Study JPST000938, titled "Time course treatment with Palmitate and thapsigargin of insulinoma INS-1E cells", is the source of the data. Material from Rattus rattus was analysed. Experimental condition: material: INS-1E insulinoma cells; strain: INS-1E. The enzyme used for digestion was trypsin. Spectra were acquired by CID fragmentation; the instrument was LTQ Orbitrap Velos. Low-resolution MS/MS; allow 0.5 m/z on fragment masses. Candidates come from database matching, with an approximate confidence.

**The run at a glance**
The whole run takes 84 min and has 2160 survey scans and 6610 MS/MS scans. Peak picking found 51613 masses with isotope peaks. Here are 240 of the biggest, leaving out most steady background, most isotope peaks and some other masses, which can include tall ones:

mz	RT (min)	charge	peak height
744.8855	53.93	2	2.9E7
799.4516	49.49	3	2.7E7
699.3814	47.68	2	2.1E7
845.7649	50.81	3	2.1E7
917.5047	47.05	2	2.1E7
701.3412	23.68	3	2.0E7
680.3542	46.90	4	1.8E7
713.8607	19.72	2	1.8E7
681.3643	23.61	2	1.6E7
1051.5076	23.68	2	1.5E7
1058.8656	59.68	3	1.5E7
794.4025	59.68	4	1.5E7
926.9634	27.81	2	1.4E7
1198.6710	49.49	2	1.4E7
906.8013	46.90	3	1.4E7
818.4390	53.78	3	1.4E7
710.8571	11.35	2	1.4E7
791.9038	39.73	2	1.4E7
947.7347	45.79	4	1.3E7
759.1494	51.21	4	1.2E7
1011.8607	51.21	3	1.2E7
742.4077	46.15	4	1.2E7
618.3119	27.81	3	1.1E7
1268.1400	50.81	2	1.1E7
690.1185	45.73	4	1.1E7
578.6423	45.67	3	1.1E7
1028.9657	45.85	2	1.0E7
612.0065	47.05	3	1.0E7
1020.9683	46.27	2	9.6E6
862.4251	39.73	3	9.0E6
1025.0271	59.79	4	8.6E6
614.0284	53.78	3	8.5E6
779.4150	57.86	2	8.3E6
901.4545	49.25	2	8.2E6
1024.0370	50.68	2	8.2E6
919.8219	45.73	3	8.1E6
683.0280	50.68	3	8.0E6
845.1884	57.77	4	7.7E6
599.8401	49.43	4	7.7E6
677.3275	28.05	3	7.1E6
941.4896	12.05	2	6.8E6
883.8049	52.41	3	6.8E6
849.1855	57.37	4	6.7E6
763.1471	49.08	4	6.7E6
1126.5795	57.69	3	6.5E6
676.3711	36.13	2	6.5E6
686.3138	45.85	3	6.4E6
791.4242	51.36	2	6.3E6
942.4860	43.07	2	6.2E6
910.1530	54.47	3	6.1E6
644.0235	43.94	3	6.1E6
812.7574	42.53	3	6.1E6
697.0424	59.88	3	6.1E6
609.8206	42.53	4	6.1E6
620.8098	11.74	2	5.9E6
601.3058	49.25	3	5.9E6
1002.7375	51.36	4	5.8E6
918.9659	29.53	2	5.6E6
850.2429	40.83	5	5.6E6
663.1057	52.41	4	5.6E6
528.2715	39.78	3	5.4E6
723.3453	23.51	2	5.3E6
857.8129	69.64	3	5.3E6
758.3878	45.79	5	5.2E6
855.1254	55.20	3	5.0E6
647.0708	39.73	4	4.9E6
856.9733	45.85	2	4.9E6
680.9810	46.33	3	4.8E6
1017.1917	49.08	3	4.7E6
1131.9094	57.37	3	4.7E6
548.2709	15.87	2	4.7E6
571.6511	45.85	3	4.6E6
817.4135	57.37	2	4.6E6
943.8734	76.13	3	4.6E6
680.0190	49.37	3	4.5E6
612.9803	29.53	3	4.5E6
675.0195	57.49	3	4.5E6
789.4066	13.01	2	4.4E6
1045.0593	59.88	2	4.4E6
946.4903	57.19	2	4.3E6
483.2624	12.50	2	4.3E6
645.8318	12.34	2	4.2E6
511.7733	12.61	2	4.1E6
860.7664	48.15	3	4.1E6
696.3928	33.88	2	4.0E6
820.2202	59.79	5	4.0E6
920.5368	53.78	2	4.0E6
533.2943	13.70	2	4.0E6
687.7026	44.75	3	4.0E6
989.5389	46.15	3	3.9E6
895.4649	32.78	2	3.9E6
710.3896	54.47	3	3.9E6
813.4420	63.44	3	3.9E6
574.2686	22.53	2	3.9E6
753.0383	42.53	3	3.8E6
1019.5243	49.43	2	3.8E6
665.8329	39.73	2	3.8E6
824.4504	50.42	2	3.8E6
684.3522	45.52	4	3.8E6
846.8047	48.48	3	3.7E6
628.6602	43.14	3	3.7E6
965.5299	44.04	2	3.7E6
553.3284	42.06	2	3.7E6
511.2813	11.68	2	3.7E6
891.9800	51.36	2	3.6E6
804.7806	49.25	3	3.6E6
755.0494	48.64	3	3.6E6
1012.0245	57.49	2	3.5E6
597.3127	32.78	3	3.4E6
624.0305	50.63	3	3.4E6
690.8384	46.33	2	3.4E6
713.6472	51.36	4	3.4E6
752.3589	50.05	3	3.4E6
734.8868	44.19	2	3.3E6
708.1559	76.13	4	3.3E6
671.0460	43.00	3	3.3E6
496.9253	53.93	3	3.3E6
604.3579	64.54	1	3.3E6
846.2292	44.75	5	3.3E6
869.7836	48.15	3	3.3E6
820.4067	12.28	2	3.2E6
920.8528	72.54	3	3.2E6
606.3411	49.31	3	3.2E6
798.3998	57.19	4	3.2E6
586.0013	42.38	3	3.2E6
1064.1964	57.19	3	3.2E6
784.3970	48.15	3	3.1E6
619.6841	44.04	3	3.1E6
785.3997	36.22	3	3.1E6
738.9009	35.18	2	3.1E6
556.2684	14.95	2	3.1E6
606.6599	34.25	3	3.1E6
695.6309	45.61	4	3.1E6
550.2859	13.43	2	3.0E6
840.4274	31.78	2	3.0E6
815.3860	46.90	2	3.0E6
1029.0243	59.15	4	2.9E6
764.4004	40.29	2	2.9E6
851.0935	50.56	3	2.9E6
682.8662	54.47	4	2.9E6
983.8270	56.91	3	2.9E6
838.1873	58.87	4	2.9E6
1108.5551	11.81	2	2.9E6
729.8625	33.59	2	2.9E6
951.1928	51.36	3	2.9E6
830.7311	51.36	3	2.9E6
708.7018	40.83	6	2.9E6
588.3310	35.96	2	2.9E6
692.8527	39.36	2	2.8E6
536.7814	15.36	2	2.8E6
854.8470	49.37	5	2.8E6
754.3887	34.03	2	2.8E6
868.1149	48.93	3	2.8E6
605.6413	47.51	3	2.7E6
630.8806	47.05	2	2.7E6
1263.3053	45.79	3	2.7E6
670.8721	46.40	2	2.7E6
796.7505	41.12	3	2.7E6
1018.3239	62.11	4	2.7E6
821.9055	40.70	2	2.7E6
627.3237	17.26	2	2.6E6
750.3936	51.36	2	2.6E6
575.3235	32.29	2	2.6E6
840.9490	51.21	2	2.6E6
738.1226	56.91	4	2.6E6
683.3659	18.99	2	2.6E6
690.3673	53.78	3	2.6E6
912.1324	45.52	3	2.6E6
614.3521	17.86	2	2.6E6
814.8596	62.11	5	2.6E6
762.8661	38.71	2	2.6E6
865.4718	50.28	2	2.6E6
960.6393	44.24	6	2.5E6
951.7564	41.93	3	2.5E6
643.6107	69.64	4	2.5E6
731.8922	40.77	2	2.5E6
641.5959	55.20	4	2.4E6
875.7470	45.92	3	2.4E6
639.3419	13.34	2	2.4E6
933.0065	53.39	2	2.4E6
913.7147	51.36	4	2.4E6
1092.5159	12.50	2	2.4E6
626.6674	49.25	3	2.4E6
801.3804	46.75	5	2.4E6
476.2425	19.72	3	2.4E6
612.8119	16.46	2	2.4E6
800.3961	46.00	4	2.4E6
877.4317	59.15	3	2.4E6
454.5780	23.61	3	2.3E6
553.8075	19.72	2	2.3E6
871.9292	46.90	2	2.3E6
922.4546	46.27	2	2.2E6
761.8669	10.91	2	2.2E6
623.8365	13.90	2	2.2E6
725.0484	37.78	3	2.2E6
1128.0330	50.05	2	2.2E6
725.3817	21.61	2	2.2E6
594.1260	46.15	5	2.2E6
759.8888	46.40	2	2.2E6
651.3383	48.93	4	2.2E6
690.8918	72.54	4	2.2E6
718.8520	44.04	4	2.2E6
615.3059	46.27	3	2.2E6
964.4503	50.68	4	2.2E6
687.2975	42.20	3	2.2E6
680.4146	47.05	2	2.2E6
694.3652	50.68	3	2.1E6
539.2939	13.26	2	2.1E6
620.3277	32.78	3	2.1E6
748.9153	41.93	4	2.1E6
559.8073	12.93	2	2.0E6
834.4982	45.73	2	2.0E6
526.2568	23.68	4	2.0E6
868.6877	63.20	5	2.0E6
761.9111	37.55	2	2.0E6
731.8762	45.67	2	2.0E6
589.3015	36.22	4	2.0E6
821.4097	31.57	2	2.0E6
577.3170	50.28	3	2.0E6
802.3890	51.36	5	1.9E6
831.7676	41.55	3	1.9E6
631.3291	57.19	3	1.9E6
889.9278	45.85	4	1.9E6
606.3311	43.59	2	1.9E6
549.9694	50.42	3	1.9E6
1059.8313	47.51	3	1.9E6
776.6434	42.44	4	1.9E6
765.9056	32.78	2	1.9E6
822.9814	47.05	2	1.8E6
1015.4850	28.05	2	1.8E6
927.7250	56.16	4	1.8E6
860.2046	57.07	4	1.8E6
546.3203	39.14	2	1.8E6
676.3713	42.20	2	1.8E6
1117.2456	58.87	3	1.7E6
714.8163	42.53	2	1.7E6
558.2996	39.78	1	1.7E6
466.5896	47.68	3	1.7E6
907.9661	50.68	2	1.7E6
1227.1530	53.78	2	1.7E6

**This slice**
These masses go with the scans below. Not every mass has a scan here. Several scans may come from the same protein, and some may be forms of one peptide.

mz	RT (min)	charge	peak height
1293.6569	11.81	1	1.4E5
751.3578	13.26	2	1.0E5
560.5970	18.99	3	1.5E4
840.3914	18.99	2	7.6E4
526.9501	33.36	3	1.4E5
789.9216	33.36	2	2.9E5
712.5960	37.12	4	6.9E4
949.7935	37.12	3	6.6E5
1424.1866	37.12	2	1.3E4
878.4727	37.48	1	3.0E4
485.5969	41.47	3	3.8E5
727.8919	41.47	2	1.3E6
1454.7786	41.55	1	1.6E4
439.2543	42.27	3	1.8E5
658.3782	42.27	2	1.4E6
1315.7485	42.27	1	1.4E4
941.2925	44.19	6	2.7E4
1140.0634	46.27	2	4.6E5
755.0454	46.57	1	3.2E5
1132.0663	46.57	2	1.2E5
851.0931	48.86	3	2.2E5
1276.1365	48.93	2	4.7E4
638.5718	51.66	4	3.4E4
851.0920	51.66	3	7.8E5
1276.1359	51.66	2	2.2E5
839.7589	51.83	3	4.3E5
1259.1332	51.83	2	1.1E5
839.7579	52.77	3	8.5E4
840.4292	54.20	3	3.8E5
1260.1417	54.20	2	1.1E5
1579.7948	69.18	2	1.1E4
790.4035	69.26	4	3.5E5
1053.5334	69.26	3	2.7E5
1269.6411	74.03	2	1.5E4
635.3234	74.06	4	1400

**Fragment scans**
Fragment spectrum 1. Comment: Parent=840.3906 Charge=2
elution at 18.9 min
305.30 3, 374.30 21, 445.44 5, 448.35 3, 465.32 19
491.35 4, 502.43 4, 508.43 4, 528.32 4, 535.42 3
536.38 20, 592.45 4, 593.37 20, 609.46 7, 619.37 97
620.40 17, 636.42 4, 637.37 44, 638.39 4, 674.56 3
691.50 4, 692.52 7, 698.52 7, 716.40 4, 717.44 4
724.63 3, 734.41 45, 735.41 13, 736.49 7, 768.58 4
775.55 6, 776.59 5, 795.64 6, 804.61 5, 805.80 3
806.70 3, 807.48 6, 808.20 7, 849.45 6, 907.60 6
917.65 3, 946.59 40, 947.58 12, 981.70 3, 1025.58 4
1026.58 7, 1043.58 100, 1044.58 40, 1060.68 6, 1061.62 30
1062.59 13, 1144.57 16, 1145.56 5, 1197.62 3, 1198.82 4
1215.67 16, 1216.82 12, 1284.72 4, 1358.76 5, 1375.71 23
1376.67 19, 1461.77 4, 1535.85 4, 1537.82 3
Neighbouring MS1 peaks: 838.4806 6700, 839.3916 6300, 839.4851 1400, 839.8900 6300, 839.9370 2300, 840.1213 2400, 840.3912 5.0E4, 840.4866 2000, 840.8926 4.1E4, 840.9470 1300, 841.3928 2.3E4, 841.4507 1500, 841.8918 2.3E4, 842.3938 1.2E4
Top hit: [+304.2054]-C[+57.0215]ATPPDDGNLC[+57.0215]R [very strong]
Annotation:
448.35: y3
465.32: b1
508.43: a2
536.38: b2
609.46: a3
619.37: y5
620.40: y5 iso1
637.37: b3
638.39: b3 iso1
734.41: y6
735.41: y6 iso1
849.45: y7
946.59: y8 or b6
1025.58: y9-H2O
1026.58: y9-NH3
1043.58: y9
1044.58: y9 iso1
1061.62: b7
1062.59: b7 iso1
1144.57: y10
1145.56: y10 iso1
1197.62: y11-H2O
1215.67: y11
1216.82: y11 iso1

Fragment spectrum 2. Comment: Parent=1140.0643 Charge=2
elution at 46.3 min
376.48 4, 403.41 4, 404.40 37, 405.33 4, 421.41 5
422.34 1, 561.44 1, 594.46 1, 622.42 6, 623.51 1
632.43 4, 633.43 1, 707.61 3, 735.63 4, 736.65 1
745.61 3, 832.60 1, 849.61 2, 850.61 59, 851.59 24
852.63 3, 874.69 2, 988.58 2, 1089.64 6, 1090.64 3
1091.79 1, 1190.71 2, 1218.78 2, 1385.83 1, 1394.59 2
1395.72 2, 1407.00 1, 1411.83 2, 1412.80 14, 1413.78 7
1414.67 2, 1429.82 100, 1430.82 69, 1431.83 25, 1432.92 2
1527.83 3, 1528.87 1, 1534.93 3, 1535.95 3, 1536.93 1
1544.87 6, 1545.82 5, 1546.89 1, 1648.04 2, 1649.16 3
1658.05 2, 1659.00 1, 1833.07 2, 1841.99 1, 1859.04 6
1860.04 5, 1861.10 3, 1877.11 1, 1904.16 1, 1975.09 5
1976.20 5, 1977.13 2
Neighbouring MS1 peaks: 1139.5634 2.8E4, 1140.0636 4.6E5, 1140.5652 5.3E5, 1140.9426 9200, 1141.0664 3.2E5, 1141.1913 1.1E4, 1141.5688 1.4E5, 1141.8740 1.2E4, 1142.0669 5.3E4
Top hit: [+304.2054]-VW[+31.9898]LDPNETNEIANANSR [strong]
Annotation:
404.40: b1
405.33: b1 iso1
561.44: y5
594.46: a2
622.42: b2
623.51: b2 iso1
632.43: y6
633.43: y6 iso1
707.61: a3
735.63: b3
736.65: b3 iso1
745.61: y7
832.60: b4-H2O
850.61: b4
851.59: b4 iso1
988.58: y9
1089.64: y10
1090.64: y10 iso1
1190.71: b7
1218.78: y11
1411.83: y13-H2O
1412.80: y13-NH3
1413.78: y13-NH3 iso1
1429.82: y13
1430.82: y13 iso1
1527.83: y14-NH3
1528.87: y14-NH3 iso1
1534.93: b10
1535.95: b10 iso1
1544.87: y14
1545.82: y14 iso1
1648.04: b11
1833.07: b13
1859.04: y16-NH3
1860.04: y16-NH3 iso1
1904.16: b14

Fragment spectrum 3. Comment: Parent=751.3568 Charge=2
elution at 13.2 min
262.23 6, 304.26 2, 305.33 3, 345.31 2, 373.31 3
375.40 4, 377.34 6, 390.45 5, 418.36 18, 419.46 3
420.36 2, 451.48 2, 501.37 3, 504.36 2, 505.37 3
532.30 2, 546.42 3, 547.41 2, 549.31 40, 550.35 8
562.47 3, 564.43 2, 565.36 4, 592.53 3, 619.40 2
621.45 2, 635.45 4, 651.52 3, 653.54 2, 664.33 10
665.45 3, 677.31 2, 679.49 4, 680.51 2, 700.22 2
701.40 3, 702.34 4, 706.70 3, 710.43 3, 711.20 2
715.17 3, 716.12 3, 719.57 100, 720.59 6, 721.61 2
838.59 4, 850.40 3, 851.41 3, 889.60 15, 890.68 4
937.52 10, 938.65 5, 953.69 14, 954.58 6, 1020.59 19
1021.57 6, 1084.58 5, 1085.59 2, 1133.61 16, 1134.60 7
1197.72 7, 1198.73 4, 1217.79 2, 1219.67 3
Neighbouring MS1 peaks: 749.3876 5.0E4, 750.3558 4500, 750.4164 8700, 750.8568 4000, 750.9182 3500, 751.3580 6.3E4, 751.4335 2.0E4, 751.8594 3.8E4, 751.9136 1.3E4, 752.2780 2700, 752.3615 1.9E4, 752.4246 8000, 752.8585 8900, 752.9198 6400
Top hit: [+304.2054]-LM[+15.9949]SGEDGTSER [very strong]
Annotation:
304.26: y2
373.31: y3-H2O
390.45: a1
418.36: b1
419.46: b1 iso1
532.30: y5-NH3
549.31: y5
550.35: y5 iso1
565.36: b2
664.33: y6
665.45: y6 iso1
838.59: b5
850.40: y8
937.52: y9
938.65: y9 iso1
953.69: b6
954.58: b6 iso1
1084.58: y10
1085.59: y10 iso1

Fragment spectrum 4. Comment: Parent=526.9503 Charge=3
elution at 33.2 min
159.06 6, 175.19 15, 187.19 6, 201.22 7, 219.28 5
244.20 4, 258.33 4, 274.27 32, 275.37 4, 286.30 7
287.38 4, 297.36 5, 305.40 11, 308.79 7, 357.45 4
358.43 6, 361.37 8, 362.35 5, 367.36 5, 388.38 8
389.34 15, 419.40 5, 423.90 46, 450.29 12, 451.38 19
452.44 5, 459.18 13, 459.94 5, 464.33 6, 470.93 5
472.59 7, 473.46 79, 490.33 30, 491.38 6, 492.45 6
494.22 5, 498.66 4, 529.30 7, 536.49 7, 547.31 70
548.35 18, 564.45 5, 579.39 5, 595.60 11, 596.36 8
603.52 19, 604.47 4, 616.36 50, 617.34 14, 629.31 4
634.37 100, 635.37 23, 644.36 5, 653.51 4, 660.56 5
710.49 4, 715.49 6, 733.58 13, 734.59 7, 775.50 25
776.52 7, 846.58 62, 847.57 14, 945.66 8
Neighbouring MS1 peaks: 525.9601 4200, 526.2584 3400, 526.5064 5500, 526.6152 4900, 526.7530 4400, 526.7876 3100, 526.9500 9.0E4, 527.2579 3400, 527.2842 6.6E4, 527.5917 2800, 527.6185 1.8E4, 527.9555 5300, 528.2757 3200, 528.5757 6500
Top hit: [+304.2054]-GQLGDAVSGTDVR [very strong]
Annotation:
175.19: y1
274.27: y2
367.36: y7++
388.38: b5++
389.34: y3
423.90: b6++
451.38: y9-H2O++
473.46: b7++
490.33: y4 or b2
529.30: y5-H2O
547.31: y5
548.35: y5 iso1
603.52: b3
604.47: b3 iso1
634.37: y6
635.37: y6 iso1
653.51: b11++
660.56: b4
715.49: y7-H2O
733.58: y7
734.59: y7 iso1
775.50: b5
776.52: b5 iso1
846.58: b6
847.57: b6 iso1
945.66: b7

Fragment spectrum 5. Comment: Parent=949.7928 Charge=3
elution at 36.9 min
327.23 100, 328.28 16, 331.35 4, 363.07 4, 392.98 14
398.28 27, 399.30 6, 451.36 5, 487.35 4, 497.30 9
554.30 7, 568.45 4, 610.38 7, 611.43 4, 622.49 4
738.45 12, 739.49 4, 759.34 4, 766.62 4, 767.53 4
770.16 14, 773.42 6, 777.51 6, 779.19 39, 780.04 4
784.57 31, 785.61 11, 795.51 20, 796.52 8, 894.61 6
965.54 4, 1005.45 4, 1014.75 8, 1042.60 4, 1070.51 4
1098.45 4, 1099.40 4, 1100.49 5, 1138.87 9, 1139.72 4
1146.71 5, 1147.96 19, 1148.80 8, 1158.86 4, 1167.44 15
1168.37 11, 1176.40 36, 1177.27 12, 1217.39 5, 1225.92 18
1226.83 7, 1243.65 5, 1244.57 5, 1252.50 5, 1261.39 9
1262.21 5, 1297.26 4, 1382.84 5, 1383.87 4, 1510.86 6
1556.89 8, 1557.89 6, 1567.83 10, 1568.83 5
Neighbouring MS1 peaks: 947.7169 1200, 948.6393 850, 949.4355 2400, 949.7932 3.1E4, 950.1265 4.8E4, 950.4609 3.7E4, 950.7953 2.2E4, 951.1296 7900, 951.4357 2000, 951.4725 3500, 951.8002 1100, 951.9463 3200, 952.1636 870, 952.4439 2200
Top hit: [+42.0106]-AAAAAVGPGLGSGPGDSPEGSEADAPERRR [strong]
Annotation:
327.23: b4
331.35: y2
392.98: y6++
398.28: b5
399.30: b5 iso1
487.35: y3
497.30: b6
554.30: b7
738.45: b18++
767.53: y6-NH3
779.19: y14++
784.57: y6
785.61: y6 iso1
965.54: b12
1070.51: y21++
1138.87: y23-H2O++
1147.96: y23++
1167.44: y24-H2O++ or y24-NH3++
1176.40: y24++
1225.92: y25++
1243.65: y11
1244.57: y11 iso1
1261.39: y26++
1556.89: y14
1557.89: y14 iso1

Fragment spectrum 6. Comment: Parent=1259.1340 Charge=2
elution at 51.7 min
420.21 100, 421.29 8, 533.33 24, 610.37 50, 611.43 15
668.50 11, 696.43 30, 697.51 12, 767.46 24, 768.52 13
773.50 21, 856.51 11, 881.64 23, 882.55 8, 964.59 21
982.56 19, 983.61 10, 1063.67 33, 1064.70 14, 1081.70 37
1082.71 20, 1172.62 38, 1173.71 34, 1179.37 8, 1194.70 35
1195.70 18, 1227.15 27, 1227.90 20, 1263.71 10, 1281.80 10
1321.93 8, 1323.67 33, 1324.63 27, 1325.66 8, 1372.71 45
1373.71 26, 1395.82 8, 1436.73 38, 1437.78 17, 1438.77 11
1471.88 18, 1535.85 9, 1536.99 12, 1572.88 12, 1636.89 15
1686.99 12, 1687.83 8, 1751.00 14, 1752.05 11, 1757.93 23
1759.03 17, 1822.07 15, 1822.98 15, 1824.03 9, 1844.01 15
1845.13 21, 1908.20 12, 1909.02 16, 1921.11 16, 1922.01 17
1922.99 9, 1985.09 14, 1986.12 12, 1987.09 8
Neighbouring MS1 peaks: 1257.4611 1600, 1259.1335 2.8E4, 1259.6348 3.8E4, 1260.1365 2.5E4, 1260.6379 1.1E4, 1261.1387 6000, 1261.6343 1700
Top hit: [+304.2054]-DLYANTVLSGGTTM[+15.9949]YPGIAD[-18.0106]R [moderate]
Annotation:
420.21: b1
421.29: b1 iso1
533.33: b2
610.37: y6
611.43: y6 iso1
668.50: a3
696.43: b3
697.51: b3 iso1
767.46: b4
773.50: y7
881.64: b5
882.55: b5 iso1
964.59: b6-H2O
982.56: b6
983.61: b6 iso1
1063.67: b7-H2O
1064.70: b7-H2O iso1
1081.70: b7
1082.71: b7 iso1
1194.70: b8
1195.70: b8 iso1
1263.71: b9-H2O
1281.80: b9
1321.93: b10-NH3
1323.67: y13
1324.63: y13 iso1
1395.82: b11
1436.73: y14
1437.78: y14 iso1
1535.85: y15
1636.89: y16
1751.00: y17
1752.05: y17 iso1
1822.07: y18
1822.98: y18 iso1
1985.09: y19
1986.12: y19 iso1

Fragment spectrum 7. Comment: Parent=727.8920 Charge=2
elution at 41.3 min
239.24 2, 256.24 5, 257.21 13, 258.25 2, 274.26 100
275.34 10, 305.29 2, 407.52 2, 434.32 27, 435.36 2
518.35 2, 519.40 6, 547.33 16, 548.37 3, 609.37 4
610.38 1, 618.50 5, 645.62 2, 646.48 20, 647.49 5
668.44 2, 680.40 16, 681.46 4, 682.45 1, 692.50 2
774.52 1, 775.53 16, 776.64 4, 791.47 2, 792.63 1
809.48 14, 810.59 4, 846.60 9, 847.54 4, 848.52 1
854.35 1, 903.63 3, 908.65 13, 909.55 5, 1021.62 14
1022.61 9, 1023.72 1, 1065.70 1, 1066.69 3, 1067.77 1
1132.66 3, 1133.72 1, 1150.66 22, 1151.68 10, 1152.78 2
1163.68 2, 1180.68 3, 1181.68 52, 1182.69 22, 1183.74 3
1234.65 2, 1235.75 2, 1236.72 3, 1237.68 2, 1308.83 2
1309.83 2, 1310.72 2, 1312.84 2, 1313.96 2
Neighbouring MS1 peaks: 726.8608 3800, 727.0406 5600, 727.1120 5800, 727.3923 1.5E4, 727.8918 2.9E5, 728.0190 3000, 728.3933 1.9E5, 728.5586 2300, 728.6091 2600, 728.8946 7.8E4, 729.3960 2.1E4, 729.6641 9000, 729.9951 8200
Top hit: [+304.2054]-ELVEAGYDVR [very strong]
Annotation:
256.24: y2-H2O
257.21: y2-NH3
274.26: y2
305.29: y5++
434.32: b1
435.36: b1 iso1
519.40: a2
547.33: b2
548.37: b2 iso1
609.37: y5
610.38: y5 iso1
618.50: a3
646.48: b3
647.49: b3 iso1
680.40: y6
681.46: y6 iso1
775.53: b4
776.64: b4 iso1
809.48: y7
810.59: y7 iso1
846.60: b5
847.54: b5 iso1
903.63: b6
908.65: y8
909.55: y8 iso1
1021.62: y9
1022.61: y9 iso1
1066.69: b7
1067.77: b7 iso1
1163.68: b8-H2O
1181.68: b8
1182.69: b8 iso1

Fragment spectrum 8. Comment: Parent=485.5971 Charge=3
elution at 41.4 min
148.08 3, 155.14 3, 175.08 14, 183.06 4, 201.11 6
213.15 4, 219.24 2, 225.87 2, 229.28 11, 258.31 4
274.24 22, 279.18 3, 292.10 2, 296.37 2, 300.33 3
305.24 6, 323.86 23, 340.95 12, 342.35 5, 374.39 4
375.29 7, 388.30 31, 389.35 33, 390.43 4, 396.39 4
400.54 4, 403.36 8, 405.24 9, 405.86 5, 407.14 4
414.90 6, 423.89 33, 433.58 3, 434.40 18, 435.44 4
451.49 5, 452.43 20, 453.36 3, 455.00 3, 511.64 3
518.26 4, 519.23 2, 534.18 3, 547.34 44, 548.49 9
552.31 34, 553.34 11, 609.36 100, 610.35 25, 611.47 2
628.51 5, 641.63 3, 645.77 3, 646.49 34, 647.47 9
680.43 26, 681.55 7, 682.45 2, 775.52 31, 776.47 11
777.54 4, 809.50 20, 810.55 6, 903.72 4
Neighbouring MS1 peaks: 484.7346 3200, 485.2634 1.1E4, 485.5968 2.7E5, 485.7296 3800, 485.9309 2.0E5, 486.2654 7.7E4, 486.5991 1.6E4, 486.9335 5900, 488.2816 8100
The same neutral mass as scan 7, in a different charge state and at about the same time. The peaks in common include scan 7's b3, b4, b6, y2, y5, y5++, y6 and y7.
Top hit: [+304.2054]-ELVEAGYDVR [very strong]
Annotation:
175.08: y1
274.24: y2
305.24: y5++
323.86: b3++
340.95: y6++
388.30: b4++
389.35: y3
390.43: y3 iso1
405.24: y7++
423.89: b5++
434.40: b1
435.44: b1 iso1
452.43: b6++
547.34: b2
548.49: b2 iso1
552.31: y4
553.34: y4 iso1
609.36: y5
610.35: y5 iso1
628.51: b3-H2O
646.49: b3
647.47: b3 iso1
680.43: y6
681.55: y6 iso1
775.52: b4
776.47: b4 iso1
809.50: y7
810.55: y7 iso1
903.72: b6

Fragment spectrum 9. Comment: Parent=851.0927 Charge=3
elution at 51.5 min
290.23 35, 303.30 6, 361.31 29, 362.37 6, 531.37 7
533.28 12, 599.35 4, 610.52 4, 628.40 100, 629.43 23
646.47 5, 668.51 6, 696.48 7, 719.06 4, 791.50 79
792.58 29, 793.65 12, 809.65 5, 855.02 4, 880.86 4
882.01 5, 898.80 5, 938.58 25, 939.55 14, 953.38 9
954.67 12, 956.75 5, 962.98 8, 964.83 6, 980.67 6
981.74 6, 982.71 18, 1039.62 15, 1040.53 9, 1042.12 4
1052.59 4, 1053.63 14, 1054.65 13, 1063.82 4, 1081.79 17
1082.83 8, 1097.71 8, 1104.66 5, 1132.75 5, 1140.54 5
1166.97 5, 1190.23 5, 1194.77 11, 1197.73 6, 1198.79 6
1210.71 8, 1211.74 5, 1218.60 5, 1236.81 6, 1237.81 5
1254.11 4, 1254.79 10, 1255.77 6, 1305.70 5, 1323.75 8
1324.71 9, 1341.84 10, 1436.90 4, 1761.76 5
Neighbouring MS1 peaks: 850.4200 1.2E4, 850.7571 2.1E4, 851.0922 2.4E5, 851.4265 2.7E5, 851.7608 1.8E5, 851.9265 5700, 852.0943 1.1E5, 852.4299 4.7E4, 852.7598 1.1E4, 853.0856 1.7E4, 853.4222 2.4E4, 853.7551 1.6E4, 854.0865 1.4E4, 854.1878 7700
Top hit: [+304.2054]-DLYANTVLSGGTTM[+31.9898]YPGIADR [strong]
Annotation:
290.23: y2
361.31: y3
362.37: y3 iso1
531.37: y5
533.28: b2
610.52: y6-H2O
628.40: y6
629.43: y6 iso1
668.51: a3
696.48: b3
791.50: y7
792.58: y7 iso1
954.67: y8 or a6
982.71: b6
1039.62: b17++
1053.63: a7
1081.79: b7
1082.83: b7 iso1
1194.77: b8

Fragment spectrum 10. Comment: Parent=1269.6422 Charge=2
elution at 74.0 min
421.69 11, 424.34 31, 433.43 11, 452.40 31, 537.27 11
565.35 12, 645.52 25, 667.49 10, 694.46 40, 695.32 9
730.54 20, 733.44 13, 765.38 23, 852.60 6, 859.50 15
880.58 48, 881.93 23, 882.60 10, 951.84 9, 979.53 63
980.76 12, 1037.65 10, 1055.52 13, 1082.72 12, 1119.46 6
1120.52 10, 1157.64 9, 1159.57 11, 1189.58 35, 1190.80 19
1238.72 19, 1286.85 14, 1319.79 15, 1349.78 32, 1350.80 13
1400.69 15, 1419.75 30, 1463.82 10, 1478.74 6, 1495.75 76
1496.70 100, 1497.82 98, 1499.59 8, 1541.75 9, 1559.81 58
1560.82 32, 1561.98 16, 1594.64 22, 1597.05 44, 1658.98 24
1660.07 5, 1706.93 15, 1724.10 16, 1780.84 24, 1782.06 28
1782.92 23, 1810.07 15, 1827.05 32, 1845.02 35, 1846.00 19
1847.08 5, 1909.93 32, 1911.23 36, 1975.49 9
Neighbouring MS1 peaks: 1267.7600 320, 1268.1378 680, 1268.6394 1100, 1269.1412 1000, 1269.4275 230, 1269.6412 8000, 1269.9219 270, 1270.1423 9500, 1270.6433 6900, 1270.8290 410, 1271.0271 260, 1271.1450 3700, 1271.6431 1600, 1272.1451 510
Top hit: [+304.2054]-FLEGEVPLETFLESFSSM[+15.9949]R [very strong]
Annotation:
424.34: a1
452.40: b1
537.27: a2
565.35: b2
694.46: b3
695.32: b3 iso1
730.54: y6
733.44: b4-H2O
852.60: a5
859.50: y7
880.58: b5
979.53: b6
1119.46: y9
1189.58: b8
1349.78: y11
1350.80: y11 iso1
1419.75: b10
1541.75: y13-H2O
1559.81: y13
1560.82: y13 iso1
1658.98: y14
1660.07: y14 iso1
1845.02: y16
1846.00: y16 iso1

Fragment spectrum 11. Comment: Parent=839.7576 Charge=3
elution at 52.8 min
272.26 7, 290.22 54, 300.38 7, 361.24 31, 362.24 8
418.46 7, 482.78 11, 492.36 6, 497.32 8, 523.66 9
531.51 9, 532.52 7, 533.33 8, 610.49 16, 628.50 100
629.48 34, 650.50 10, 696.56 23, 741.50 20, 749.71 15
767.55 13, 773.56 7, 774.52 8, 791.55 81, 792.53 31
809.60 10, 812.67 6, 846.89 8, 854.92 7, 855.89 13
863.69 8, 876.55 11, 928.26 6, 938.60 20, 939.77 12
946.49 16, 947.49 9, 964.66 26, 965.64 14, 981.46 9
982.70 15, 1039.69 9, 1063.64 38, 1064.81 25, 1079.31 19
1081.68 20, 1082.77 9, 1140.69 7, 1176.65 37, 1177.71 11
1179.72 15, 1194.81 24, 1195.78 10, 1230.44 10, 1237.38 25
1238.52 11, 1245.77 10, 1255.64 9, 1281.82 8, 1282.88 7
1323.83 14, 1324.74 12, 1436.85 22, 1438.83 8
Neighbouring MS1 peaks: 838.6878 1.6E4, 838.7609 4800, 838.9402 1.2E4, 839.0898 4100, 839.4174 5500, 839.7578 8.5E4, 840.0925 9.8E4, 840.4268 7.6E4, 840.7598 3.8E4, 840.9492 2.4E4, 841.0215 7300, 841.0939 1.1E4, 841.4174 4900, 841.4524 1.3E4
Top hit: unassigned

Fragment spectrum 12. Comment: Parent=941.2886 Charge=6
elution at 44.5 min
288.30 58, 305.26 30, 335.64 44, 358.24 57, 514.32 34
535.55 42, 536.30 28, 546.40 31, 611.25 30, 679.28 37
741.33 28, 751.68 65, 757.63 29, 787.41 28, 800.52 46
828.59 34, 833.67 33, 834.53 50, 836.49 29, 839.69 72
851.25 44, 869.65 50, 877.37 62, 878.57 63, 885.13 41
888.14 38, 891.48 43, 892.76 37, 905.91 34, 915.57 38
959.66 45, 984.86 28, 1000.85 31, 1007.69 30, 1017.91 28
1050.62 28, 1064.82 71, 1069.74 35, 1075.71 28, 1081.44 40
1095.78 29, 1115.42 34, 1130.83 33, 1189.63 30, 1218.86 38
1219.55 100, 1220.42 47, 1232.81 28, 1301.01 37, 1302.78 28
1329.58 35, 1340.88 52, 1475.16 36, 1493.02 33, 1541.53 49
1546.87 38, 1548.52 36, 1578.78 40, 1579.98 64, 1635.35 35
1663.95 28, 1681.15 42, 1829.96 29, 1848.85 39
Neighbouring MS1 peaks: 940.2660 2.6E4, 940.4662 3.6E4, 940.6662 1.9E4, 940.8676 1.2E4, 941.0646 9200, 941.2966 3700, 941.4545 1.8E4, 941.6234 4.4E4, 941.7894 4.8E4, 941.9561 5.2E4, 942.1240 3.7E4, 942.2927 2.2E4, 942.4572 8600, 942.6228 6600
Top hit: none found

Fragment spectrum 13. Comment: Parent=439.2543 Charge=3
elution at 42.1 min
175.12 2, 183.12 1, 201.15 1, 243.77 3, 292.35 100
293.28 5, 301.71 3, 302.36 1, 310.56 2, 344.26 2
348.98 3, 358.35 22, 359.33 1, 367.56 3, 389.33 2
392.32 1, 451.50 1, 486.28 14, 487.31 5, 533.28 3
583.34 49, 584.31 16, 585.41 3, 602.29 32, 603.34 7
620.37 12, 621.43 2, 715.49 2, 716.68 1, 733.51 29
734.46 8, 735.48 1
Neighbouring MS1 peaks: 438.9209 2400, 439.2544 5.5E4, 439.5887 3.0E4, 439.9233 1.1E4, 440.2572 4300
Top hit: [+304.2054]-DLSLPPVDR [very strong]
Annotation:
243.77: y4++
292.35: y5++
348.98: y6++
358.35: b4-H2O++
486.28: y4
487.31: y4 iso1
533.28: b2
583.34: y5
584.31: y5 iso1
602.29: b3-H2O
603.34: b3-H2O iso1
620.37: b3
621.43: b3 iso1
733.51: b4
734.46: b4 iso1

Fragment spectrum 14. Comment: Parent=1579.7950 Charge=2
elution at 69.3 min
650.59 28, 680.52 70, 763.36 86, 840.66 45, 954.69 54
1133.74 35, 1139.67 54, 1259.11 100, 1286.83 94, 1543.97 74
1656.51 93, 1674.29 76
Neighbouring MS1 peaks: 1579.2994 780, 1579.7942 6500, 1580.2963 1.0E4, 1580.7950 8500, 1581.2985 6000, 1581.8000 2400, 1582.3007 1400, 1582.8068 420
Top hit: [+304.2054]-LC[+57.0215]YVALDFEQEMATAASSSSLEK[+304.2054] [weak]
Annotation:
840.66: b4
954.69: y6
1139.67: b7
1286.83: b8
1543.97: b10

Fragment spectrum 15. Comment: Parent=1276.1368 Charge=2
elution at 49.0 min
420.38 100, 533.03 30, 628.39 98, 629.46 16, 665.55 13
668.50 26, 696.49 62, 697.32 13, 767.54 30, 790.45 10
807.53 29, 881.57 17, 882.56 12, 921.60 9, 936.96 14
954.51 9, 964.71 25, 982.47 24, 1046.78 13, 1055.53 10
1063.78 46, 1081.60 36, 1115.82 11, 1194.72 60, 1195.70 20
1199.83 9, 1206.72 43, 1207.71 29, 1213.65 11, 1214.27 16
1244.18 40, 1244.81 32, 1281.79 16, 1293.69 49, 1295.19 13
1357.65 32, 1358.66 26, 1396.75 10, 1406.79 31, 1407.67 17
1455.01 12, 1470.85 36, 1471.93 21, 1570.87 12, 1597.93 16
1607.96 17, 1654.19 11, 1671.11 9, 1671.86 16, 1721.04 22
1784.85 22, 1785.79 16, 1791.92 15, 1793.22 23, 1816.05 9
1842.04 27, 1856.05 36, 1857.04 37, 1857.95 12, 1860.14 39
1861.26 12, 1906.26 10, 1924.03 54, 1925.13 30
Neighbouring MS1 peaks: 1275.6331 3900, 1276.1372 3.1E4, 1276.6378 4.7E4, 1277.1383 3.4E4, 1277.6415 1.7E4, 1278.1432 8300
The same neutral mass as scan 9, in a different charge state, but 3 min earlier. The peaks in common include that scan's b3, b6, b7, b8 and y6.
Top hit: [+304.2054]-DLYANTVLSGGTTM[+31.9898]YPGIADR [strong]
Annotation:
420.38: b1
628.39: y6
629.46: y6 iso1
668.50: a3
696.49: b3
697.32: b3 iso1
767.54: b4
881.57: b5
882.56: b5 iso1
954.51: y8
964.71: b6-H2O
982.47: b6
1055.53: y9
1081.60: b7
1194.72: b8
1195.70: b8 iso1
1213.65: y11
1281.79: b9
1357.65: y13
1358.66: y13 iso1
1470.85: y14
1471.93: y14 iso1
1597.93: b13
1784.85: y17
1785.79: y17 iso1
1856.05: y18
1857.04: y18 iso1
1924.03: b15
1925.13: b15 iso1

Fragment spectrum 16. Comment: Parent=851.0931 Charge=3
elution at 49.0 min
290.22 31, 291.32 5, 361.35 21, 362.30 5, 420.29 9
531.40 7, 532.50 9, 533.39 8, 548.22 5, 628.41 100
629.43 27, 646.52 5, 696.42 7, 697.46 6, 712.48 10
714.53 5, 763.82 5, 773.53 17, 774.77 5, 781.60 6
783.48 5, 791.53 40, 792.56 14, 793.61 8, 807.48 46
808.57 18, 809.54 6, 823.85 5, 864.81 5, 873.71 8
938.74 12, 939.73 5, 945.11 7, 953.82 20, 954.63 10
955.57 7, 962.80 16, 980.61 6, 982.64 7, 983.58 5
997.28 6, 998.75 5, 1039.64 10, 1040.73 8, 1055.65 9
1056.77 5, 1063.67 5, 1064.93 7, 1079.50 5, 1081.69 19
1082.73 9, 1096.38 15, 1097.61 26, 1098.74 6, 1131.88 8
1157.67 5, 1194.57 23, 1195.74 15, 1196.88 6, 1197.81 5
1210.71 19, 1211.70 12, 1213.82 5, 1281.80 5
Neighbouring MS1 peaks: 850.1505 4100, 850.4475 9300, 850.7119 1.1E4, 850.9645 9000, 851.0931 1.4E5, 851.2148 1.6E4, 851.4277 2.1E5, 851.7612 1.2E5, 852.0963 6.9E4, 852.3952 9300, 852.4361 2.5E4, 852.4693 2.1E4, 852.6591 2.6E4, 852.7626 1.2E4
The same precursor as scan 9, but 3 min earlier. Recurring here: that scan's b6, b7, b17++, y2, y3, y5, y6 and y7.
Top hit: [+304.2054]-DLYANTVLSGGTTM[+31.9898]YPGIADR [strong]
Annotation:
290.22: y2
361.35: y3
362.30: y3 iso1
420.29: b1
531.40: y5
628.41: y6
629.43: y6 iso1
696.42: b3
773.53: y7-H2O
791.53: y7
792.56: y7 iso1
953.82: b15-H2O++
962.80: b15++
982.64: b6
983.58: b6 iso1
1039.64: b17++
1055.65: y9
1056.77: y9 iso1
1063.67: b7-H2O
1081.69: b7
1082.73: b7 iso1
1096.38: b18++
1131.88: b19++
1281.80: b9

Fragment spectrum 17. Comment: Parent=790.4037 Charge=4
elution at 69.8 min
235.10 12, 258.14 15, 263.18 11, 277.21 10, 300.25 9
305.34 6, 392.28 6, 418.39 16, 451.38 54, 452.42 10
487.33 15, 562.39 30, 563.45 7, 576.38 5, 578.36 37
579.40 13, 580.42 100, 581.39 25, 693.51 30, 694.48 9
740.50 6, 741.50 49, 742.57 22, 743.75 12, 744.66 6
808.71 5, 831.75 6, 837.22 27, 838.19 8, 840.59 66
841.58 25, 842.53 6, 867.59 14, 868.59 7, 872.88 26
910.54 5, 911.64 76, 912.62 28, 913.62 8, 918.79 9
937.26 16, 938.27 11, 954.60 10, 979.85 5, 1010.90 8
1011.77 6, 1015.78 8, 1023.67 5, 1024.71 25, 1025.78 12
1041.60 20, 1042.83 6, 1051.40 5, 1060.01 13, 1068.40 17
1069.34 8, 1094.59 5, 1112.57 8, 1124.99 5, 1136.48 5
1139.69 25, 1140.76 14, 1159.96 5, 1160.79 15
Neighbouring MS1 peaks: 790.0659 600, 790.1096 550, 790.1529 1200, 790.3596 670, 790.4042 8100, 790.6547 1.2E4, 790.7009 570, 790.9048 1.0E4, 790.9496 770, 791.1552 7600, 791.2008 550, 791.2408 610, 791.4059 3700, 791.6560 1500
Top hit: [+304.2054]-LC[+57.0215]YVALDFEQEMATAASSSSLEK[+304.2054] [very strong]
Annotation:
418.39: b1
451.38: y1
452.42: y1 iso1
562.39: y2-H2O
578.36: b2
579.40: b2 iso1
580.42: y2
581.39: y2 iso1
693.51: y3
694.48: y3 iso1
741.50: b3
742.57: b3 iso1
808.71: y13++
837.22: b11++
840.59: b4
841.58: b4 iso1
867.59: y5
868.59: y5 iso1
872.88: y14++
911.64: b5
912.62: b5 iso1
937.26: y15++
954.60: y6
1010.90: y16++
1023.67: y7-H2O
1041.60: y7
1068.40: y17++
1112.57: y8
1139.69: b7
1140.76: b7 iso1

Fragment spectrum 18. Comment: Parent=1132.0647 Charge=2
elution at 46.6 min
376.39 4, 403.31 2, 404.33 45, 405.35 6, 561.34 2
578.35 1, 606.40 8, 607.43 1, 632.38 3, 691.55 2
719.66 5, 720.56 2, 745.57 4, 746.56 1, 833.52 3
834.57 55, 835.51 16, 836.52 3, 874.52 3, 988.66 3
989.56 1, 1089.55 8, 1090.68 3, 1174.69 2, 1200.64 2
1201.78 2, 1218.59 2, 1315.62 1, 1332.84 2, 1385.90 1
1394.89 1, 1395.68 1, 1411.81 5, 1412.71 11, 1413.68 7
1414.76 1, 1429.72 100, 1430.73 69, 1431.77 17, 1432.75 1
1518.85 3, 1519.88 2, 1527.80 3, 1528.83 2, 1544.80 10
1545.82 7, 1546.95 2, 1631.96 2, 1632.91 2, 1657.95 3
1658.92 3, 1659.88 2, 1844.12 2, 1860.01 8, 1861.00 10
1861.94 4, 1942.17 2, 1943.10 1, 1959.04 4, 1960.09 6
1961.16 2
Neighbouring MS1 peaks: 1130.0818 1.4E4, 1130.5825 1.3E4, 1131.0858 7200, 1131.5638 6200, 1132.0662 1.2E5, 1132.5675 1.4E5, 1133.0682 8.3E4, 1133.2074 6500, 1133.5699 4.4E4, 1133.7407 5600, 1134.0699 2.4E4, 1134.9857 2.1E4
Against scan 2, this peptide measures about 16.00 Da lighter. Shared peaks include scan 2's y5, y6, y7, y9, y10, y11, y13 and y14. Moved by the same mass: that scan's b2 to 606.40, b3 to 719.66, b4 to 834.57, b7 to 1174.69, b10 to 1518.85.
Top hit: [+304.2054]-VW[+15.9949]LDPNETNEIANANSR [strong]
Annotation:
404.33: b1
405.35: b1 iso1
561.34: y5
606.40: b2
607.43: b2 iso1
632.38: y6
691.55: a3
719.66: b3
720.56: b3 iso1
745.57: y7
746.56: y7 iso1
834.57: b4
835.51: b4 iso1
874.52: y8
988.66: y9
989.56: y9 iso1
1089.55: y10
1090.68: y10 iso1
1174.69: b7
1218.59: y11
1411.81: y13-H2O
1412.71: y13-NH3
1413.68: y13-NH3 iso1
1429.72: y13
1430.73: y13 iso1
1518.85: b10
1519.88: b10 iso1
1527.80: y14-NH3
1528.83: y14-NH3 iso1
1544.80: y14
1545.82: y14 iso1
1631.96: b11
1632.91: b11 iso1
1657.95: y15
1658.92: y15 iso1
1860.01: y16
1861.00: y16 iso1

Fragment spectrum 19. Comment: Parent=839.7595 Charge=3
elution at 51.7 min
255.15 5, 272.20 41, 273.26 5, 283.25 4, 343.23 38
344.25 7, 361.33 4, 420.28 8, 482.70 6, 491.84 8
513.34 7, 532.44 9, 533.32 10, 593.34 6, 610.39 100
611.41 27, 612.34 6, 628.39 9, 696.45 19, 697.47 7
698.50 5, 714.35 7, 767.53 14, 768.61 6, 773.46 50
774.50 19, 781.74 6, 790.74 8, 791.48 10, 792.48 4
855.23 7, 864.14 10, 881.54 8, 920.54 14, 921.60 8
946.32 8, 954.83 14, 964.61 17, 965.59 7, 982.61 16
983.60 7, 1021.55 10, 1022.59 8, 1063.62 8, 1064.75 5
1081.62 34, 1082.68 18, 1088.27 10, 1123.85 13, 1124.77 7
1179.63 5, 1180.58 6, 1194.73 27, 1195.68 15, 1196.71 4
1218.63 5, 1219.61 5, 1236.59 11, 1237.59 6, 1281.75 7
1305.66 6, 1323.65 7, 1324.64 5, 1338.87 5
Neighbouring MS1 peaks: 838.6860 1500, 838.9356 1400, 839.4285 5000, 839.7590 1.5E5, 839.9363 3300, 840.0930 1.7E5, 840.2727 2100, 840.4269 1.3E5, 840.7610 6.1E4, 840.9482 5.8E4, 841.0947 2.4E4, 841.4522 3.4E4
Top hit: unassigned

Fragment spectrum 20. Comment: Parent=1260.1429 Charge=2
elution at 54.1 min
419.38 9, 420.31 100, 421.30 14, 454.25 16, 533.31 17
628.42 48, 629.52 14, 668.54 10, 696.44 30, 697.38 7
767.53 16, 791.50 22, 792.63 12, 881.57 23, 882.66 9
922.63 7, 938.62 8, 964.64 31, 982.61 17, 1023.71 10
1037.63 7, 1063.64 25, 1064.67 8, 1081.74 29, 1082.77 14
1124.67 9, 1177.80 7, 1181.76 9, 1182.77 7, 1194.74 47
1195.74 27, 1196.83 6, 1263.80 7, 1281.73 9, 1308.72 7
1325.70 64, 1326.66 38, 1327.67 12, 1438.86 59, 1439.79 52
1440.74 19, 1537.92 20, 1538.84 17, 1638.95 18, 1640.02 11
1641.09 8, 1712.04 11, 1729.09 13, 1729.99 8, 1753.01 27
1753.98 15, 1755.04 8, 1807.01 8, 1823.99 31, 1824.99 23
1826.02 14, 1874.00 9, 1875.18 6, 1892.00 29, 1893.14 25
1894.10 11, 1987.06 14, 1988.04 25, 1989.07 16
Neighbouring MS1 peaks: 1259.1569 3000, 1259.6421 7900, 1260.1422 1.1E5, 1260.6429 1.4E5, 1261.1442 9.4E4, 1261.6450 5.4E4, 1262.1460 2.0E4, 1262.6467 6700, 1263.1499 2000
Relative to scan 9, this peptide measures about 31.99 Da lighter. Shared peaks include scan 9's b2, b3, b6, b7, b8, y6 and y7.
Top hit: [+304.2054]-DLYANTVLSGGTTMYPGIADR [very strong]
Annotation:
420.31: b1
421.30: b1 iso1
533.31: b2
628.42: y6
629.52: y6 iso1
668.54: a3
696.44: b3
697.38: b3 iso1
767.53: b4
791.50: y7
792.63: y7 iso1
881.57: b5
882.66: b5 iso1
922.63: y8
964.64: b6-H2O
982.61: b6
1023.71: y9
1063.64: b7-H2O
1081.74: b7
1082.77: b7 iso1
1124.67: y10
1177.80: b8-NH3
1181.76: y11
1182.77: y11 iso1
1194.74: b8
1195.74: b8 iso1
1263.80: b9-H2O
1281.73: b9
1308.72: y13-NH3
1325.70: y13
1326.66: y13 iso1
1438.86: y14
1439.79: y14 iso1
1537.92: y15
1538.84: y15 iso1
1638.95: y16
1640.02: y16 iso1
1729.09: b14
1729.99: b14 iso1
1753.01: y17
1753.98: y17 iso1
1807.01: y18-NH3
1823.99: y18
1824.99: y18 iso1
1874.00: b15-H2O
1875.18: b15-H2O iso1
1892.00: b15
1893.14: b15 iso1
1987.06: y19

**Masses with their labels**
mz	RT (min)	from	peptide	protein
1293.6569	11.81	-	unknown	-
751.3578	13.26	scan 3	[+304.2054]-LM[+15.9949]SGEDGTSER	Limch1
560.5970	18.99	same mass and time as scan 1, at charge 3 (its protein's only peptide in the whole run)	[+304.2054]-C[+57.0215]ATPPDDGNLC[+57.0215]R	Sord (rests on one peptide)
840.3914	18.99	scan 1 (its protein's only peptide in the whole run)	[+304.2054]-C[+57.0215]ATPPDDGNLC[+57.0215]R	Sord (rests on one peptide)
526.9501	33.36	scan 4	[+304.2054]-GQLGDAVSGTDVR	Limch1
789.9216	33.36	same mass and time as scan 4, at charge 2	[+304.2054]-GQLGDAVSGTDVR	Limch1
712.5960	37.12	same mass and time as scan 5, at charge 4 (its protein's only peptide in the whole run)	[+42.0106]-AAAAAVGPGLGSGPGDSPEGSEADAPERRR	Vps51 (rests on one peptide)
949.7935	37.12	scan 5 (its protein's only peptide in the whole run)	[+42.0106]-AAAAAVGPGLGSGPGDSPEGSEADAPERRR	Vps51 (rests on one peptide)
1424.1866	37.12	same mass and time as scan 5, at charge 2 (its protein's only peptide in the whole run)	[+42.0106]-AAAAAVGPGLGSGPGDSPEGSEADAPERRR	Vps51 (rests on one peptide)
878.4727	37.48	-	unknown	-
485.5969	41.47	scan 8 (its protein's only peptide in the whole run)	[+304.2054]-ELVEAGYDVR	Zdhhc13 (rests on one peptide)
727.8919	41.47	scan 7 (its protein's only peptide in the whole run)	[+304.2054]-ELVEAGYDVR	Zdhhc13 (rests on one peptide)
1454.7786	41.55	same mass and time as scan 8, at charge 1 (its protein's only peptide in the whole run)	[+304.2054]-ELVEAGYDVR	Zdhhc13 (rests on one peptide)
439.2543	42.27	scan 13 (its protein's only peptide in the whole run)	[+304.2054]-DLSLPPVDR	Npepps (rests on one peptide)
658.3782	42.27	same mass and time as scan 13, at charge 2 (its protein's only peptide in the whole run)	[+304.2054]-DLSLPPVDR	Npepps (rests on one peptide)
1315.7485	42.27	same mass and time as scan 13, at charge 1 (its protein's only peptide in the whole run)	[+304.2054]-DLSLPPVDR	Npepps (rests on one peptide)
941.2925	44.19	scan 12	unknown	-
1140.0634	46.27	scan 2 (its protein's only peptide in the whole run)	[+304.2054]-VW[+31.9898]LDPNETNEIANANSR	Rpl19 (rests on one peptide)
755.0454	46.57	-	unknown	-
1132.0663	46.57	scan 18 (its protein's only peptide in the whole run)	[+304.2054]-VW[+15.9949]LDPNETNEIANANSR	Rpl19 (rests on one peptide)
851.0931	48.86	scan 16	[+304.2054]-DLYANTVLSGGTTM[+31.9898]YPGIADR	Actg1 (or a close relative)
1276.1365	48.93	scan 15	[+304.2054]-DLYANTVLSGGTTM[+31.9898]YPGIADR	Actg1 (or a close relative)
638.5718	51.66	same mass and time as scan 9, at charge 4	[+304.2054]-DLYANTVLSGGTTM[+31.9898]YPGIADR	Actg1 (or a close relative)
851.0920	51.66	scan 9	[+304.2054]-DLYANTVLSGGTTM[+31.9898]YPGIADR	Actg1 (or a close relative)
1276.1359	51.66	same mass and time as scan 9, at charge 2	[+304.2054]-DLYANTVLSGGTTM[+31.9898]YPGIADR	Actg1 (or a close relative)
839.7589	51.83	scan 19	unknown	-
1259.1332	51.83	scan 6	[+304.2054]-DLYANTVLSGGTTM[+15.9949]YPGIAD[-18.0106]R (uncertain)	Actg1 (or a close relative), if the peptide is right
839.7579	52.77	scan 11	unknown	-
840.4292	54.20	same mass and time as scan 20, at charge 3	[+304.2054]-DLYANTVLSGGTTMYPGIADR	Actg1 (or a close relative)
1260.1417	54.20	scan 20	[+304.2054]-DLYANTVLSGGTTMYPGIADR	Actg1 (or a close relative)
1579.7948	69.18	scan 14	[+304.2054]-LC[+57.0215]YVALDFEQEMATAASSSSLEK[+304.2054] (uncertain)	Actg1 (or a close relative), if the peptide is right
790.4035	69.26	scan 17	[+304.2054]-LC[+57.0215]YVALDFEQEMATAASSSSLEK[+304.2054]	Actg1 (or a close relative)
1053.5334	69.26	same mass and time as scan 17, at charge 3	[+304.2054]-LC[+57.0215]YVALDFEQEMATAASSSSLEK[+304.2054]	Actg1 (or a close relative)
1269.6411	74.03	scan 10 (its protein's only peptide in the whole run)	[+304.2054]-FLEGEVPLETFLESFSSM[+15.9949]R	Vps37c (rests on one peptide)
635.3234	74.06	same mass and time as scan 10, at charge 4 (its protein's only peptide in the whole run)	[+304.2054]-FLEGEVPLETFLESFSSM[+15.9949]R	Vps37c (rests on one peptide)

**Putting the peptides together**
- Scans 3 and 4: 2 peptides of LIM and calponin homology domains 1 (Limch1, A0A8I5XVC5, Rattus norvegicus). These scans cover residues 845-855 and 1525-1537 of its 1561 residues.
- Scans 9, 15, 16, 17 and 20: 2 peptides of Actin, cytoplasmic 2 (Actg1, P63259, Rattus norvegicus). These scans cover residues 216-238 and 292-312 of its 375 residues. Each could also come from a close relative. Scans 6 and 14 may belong here too.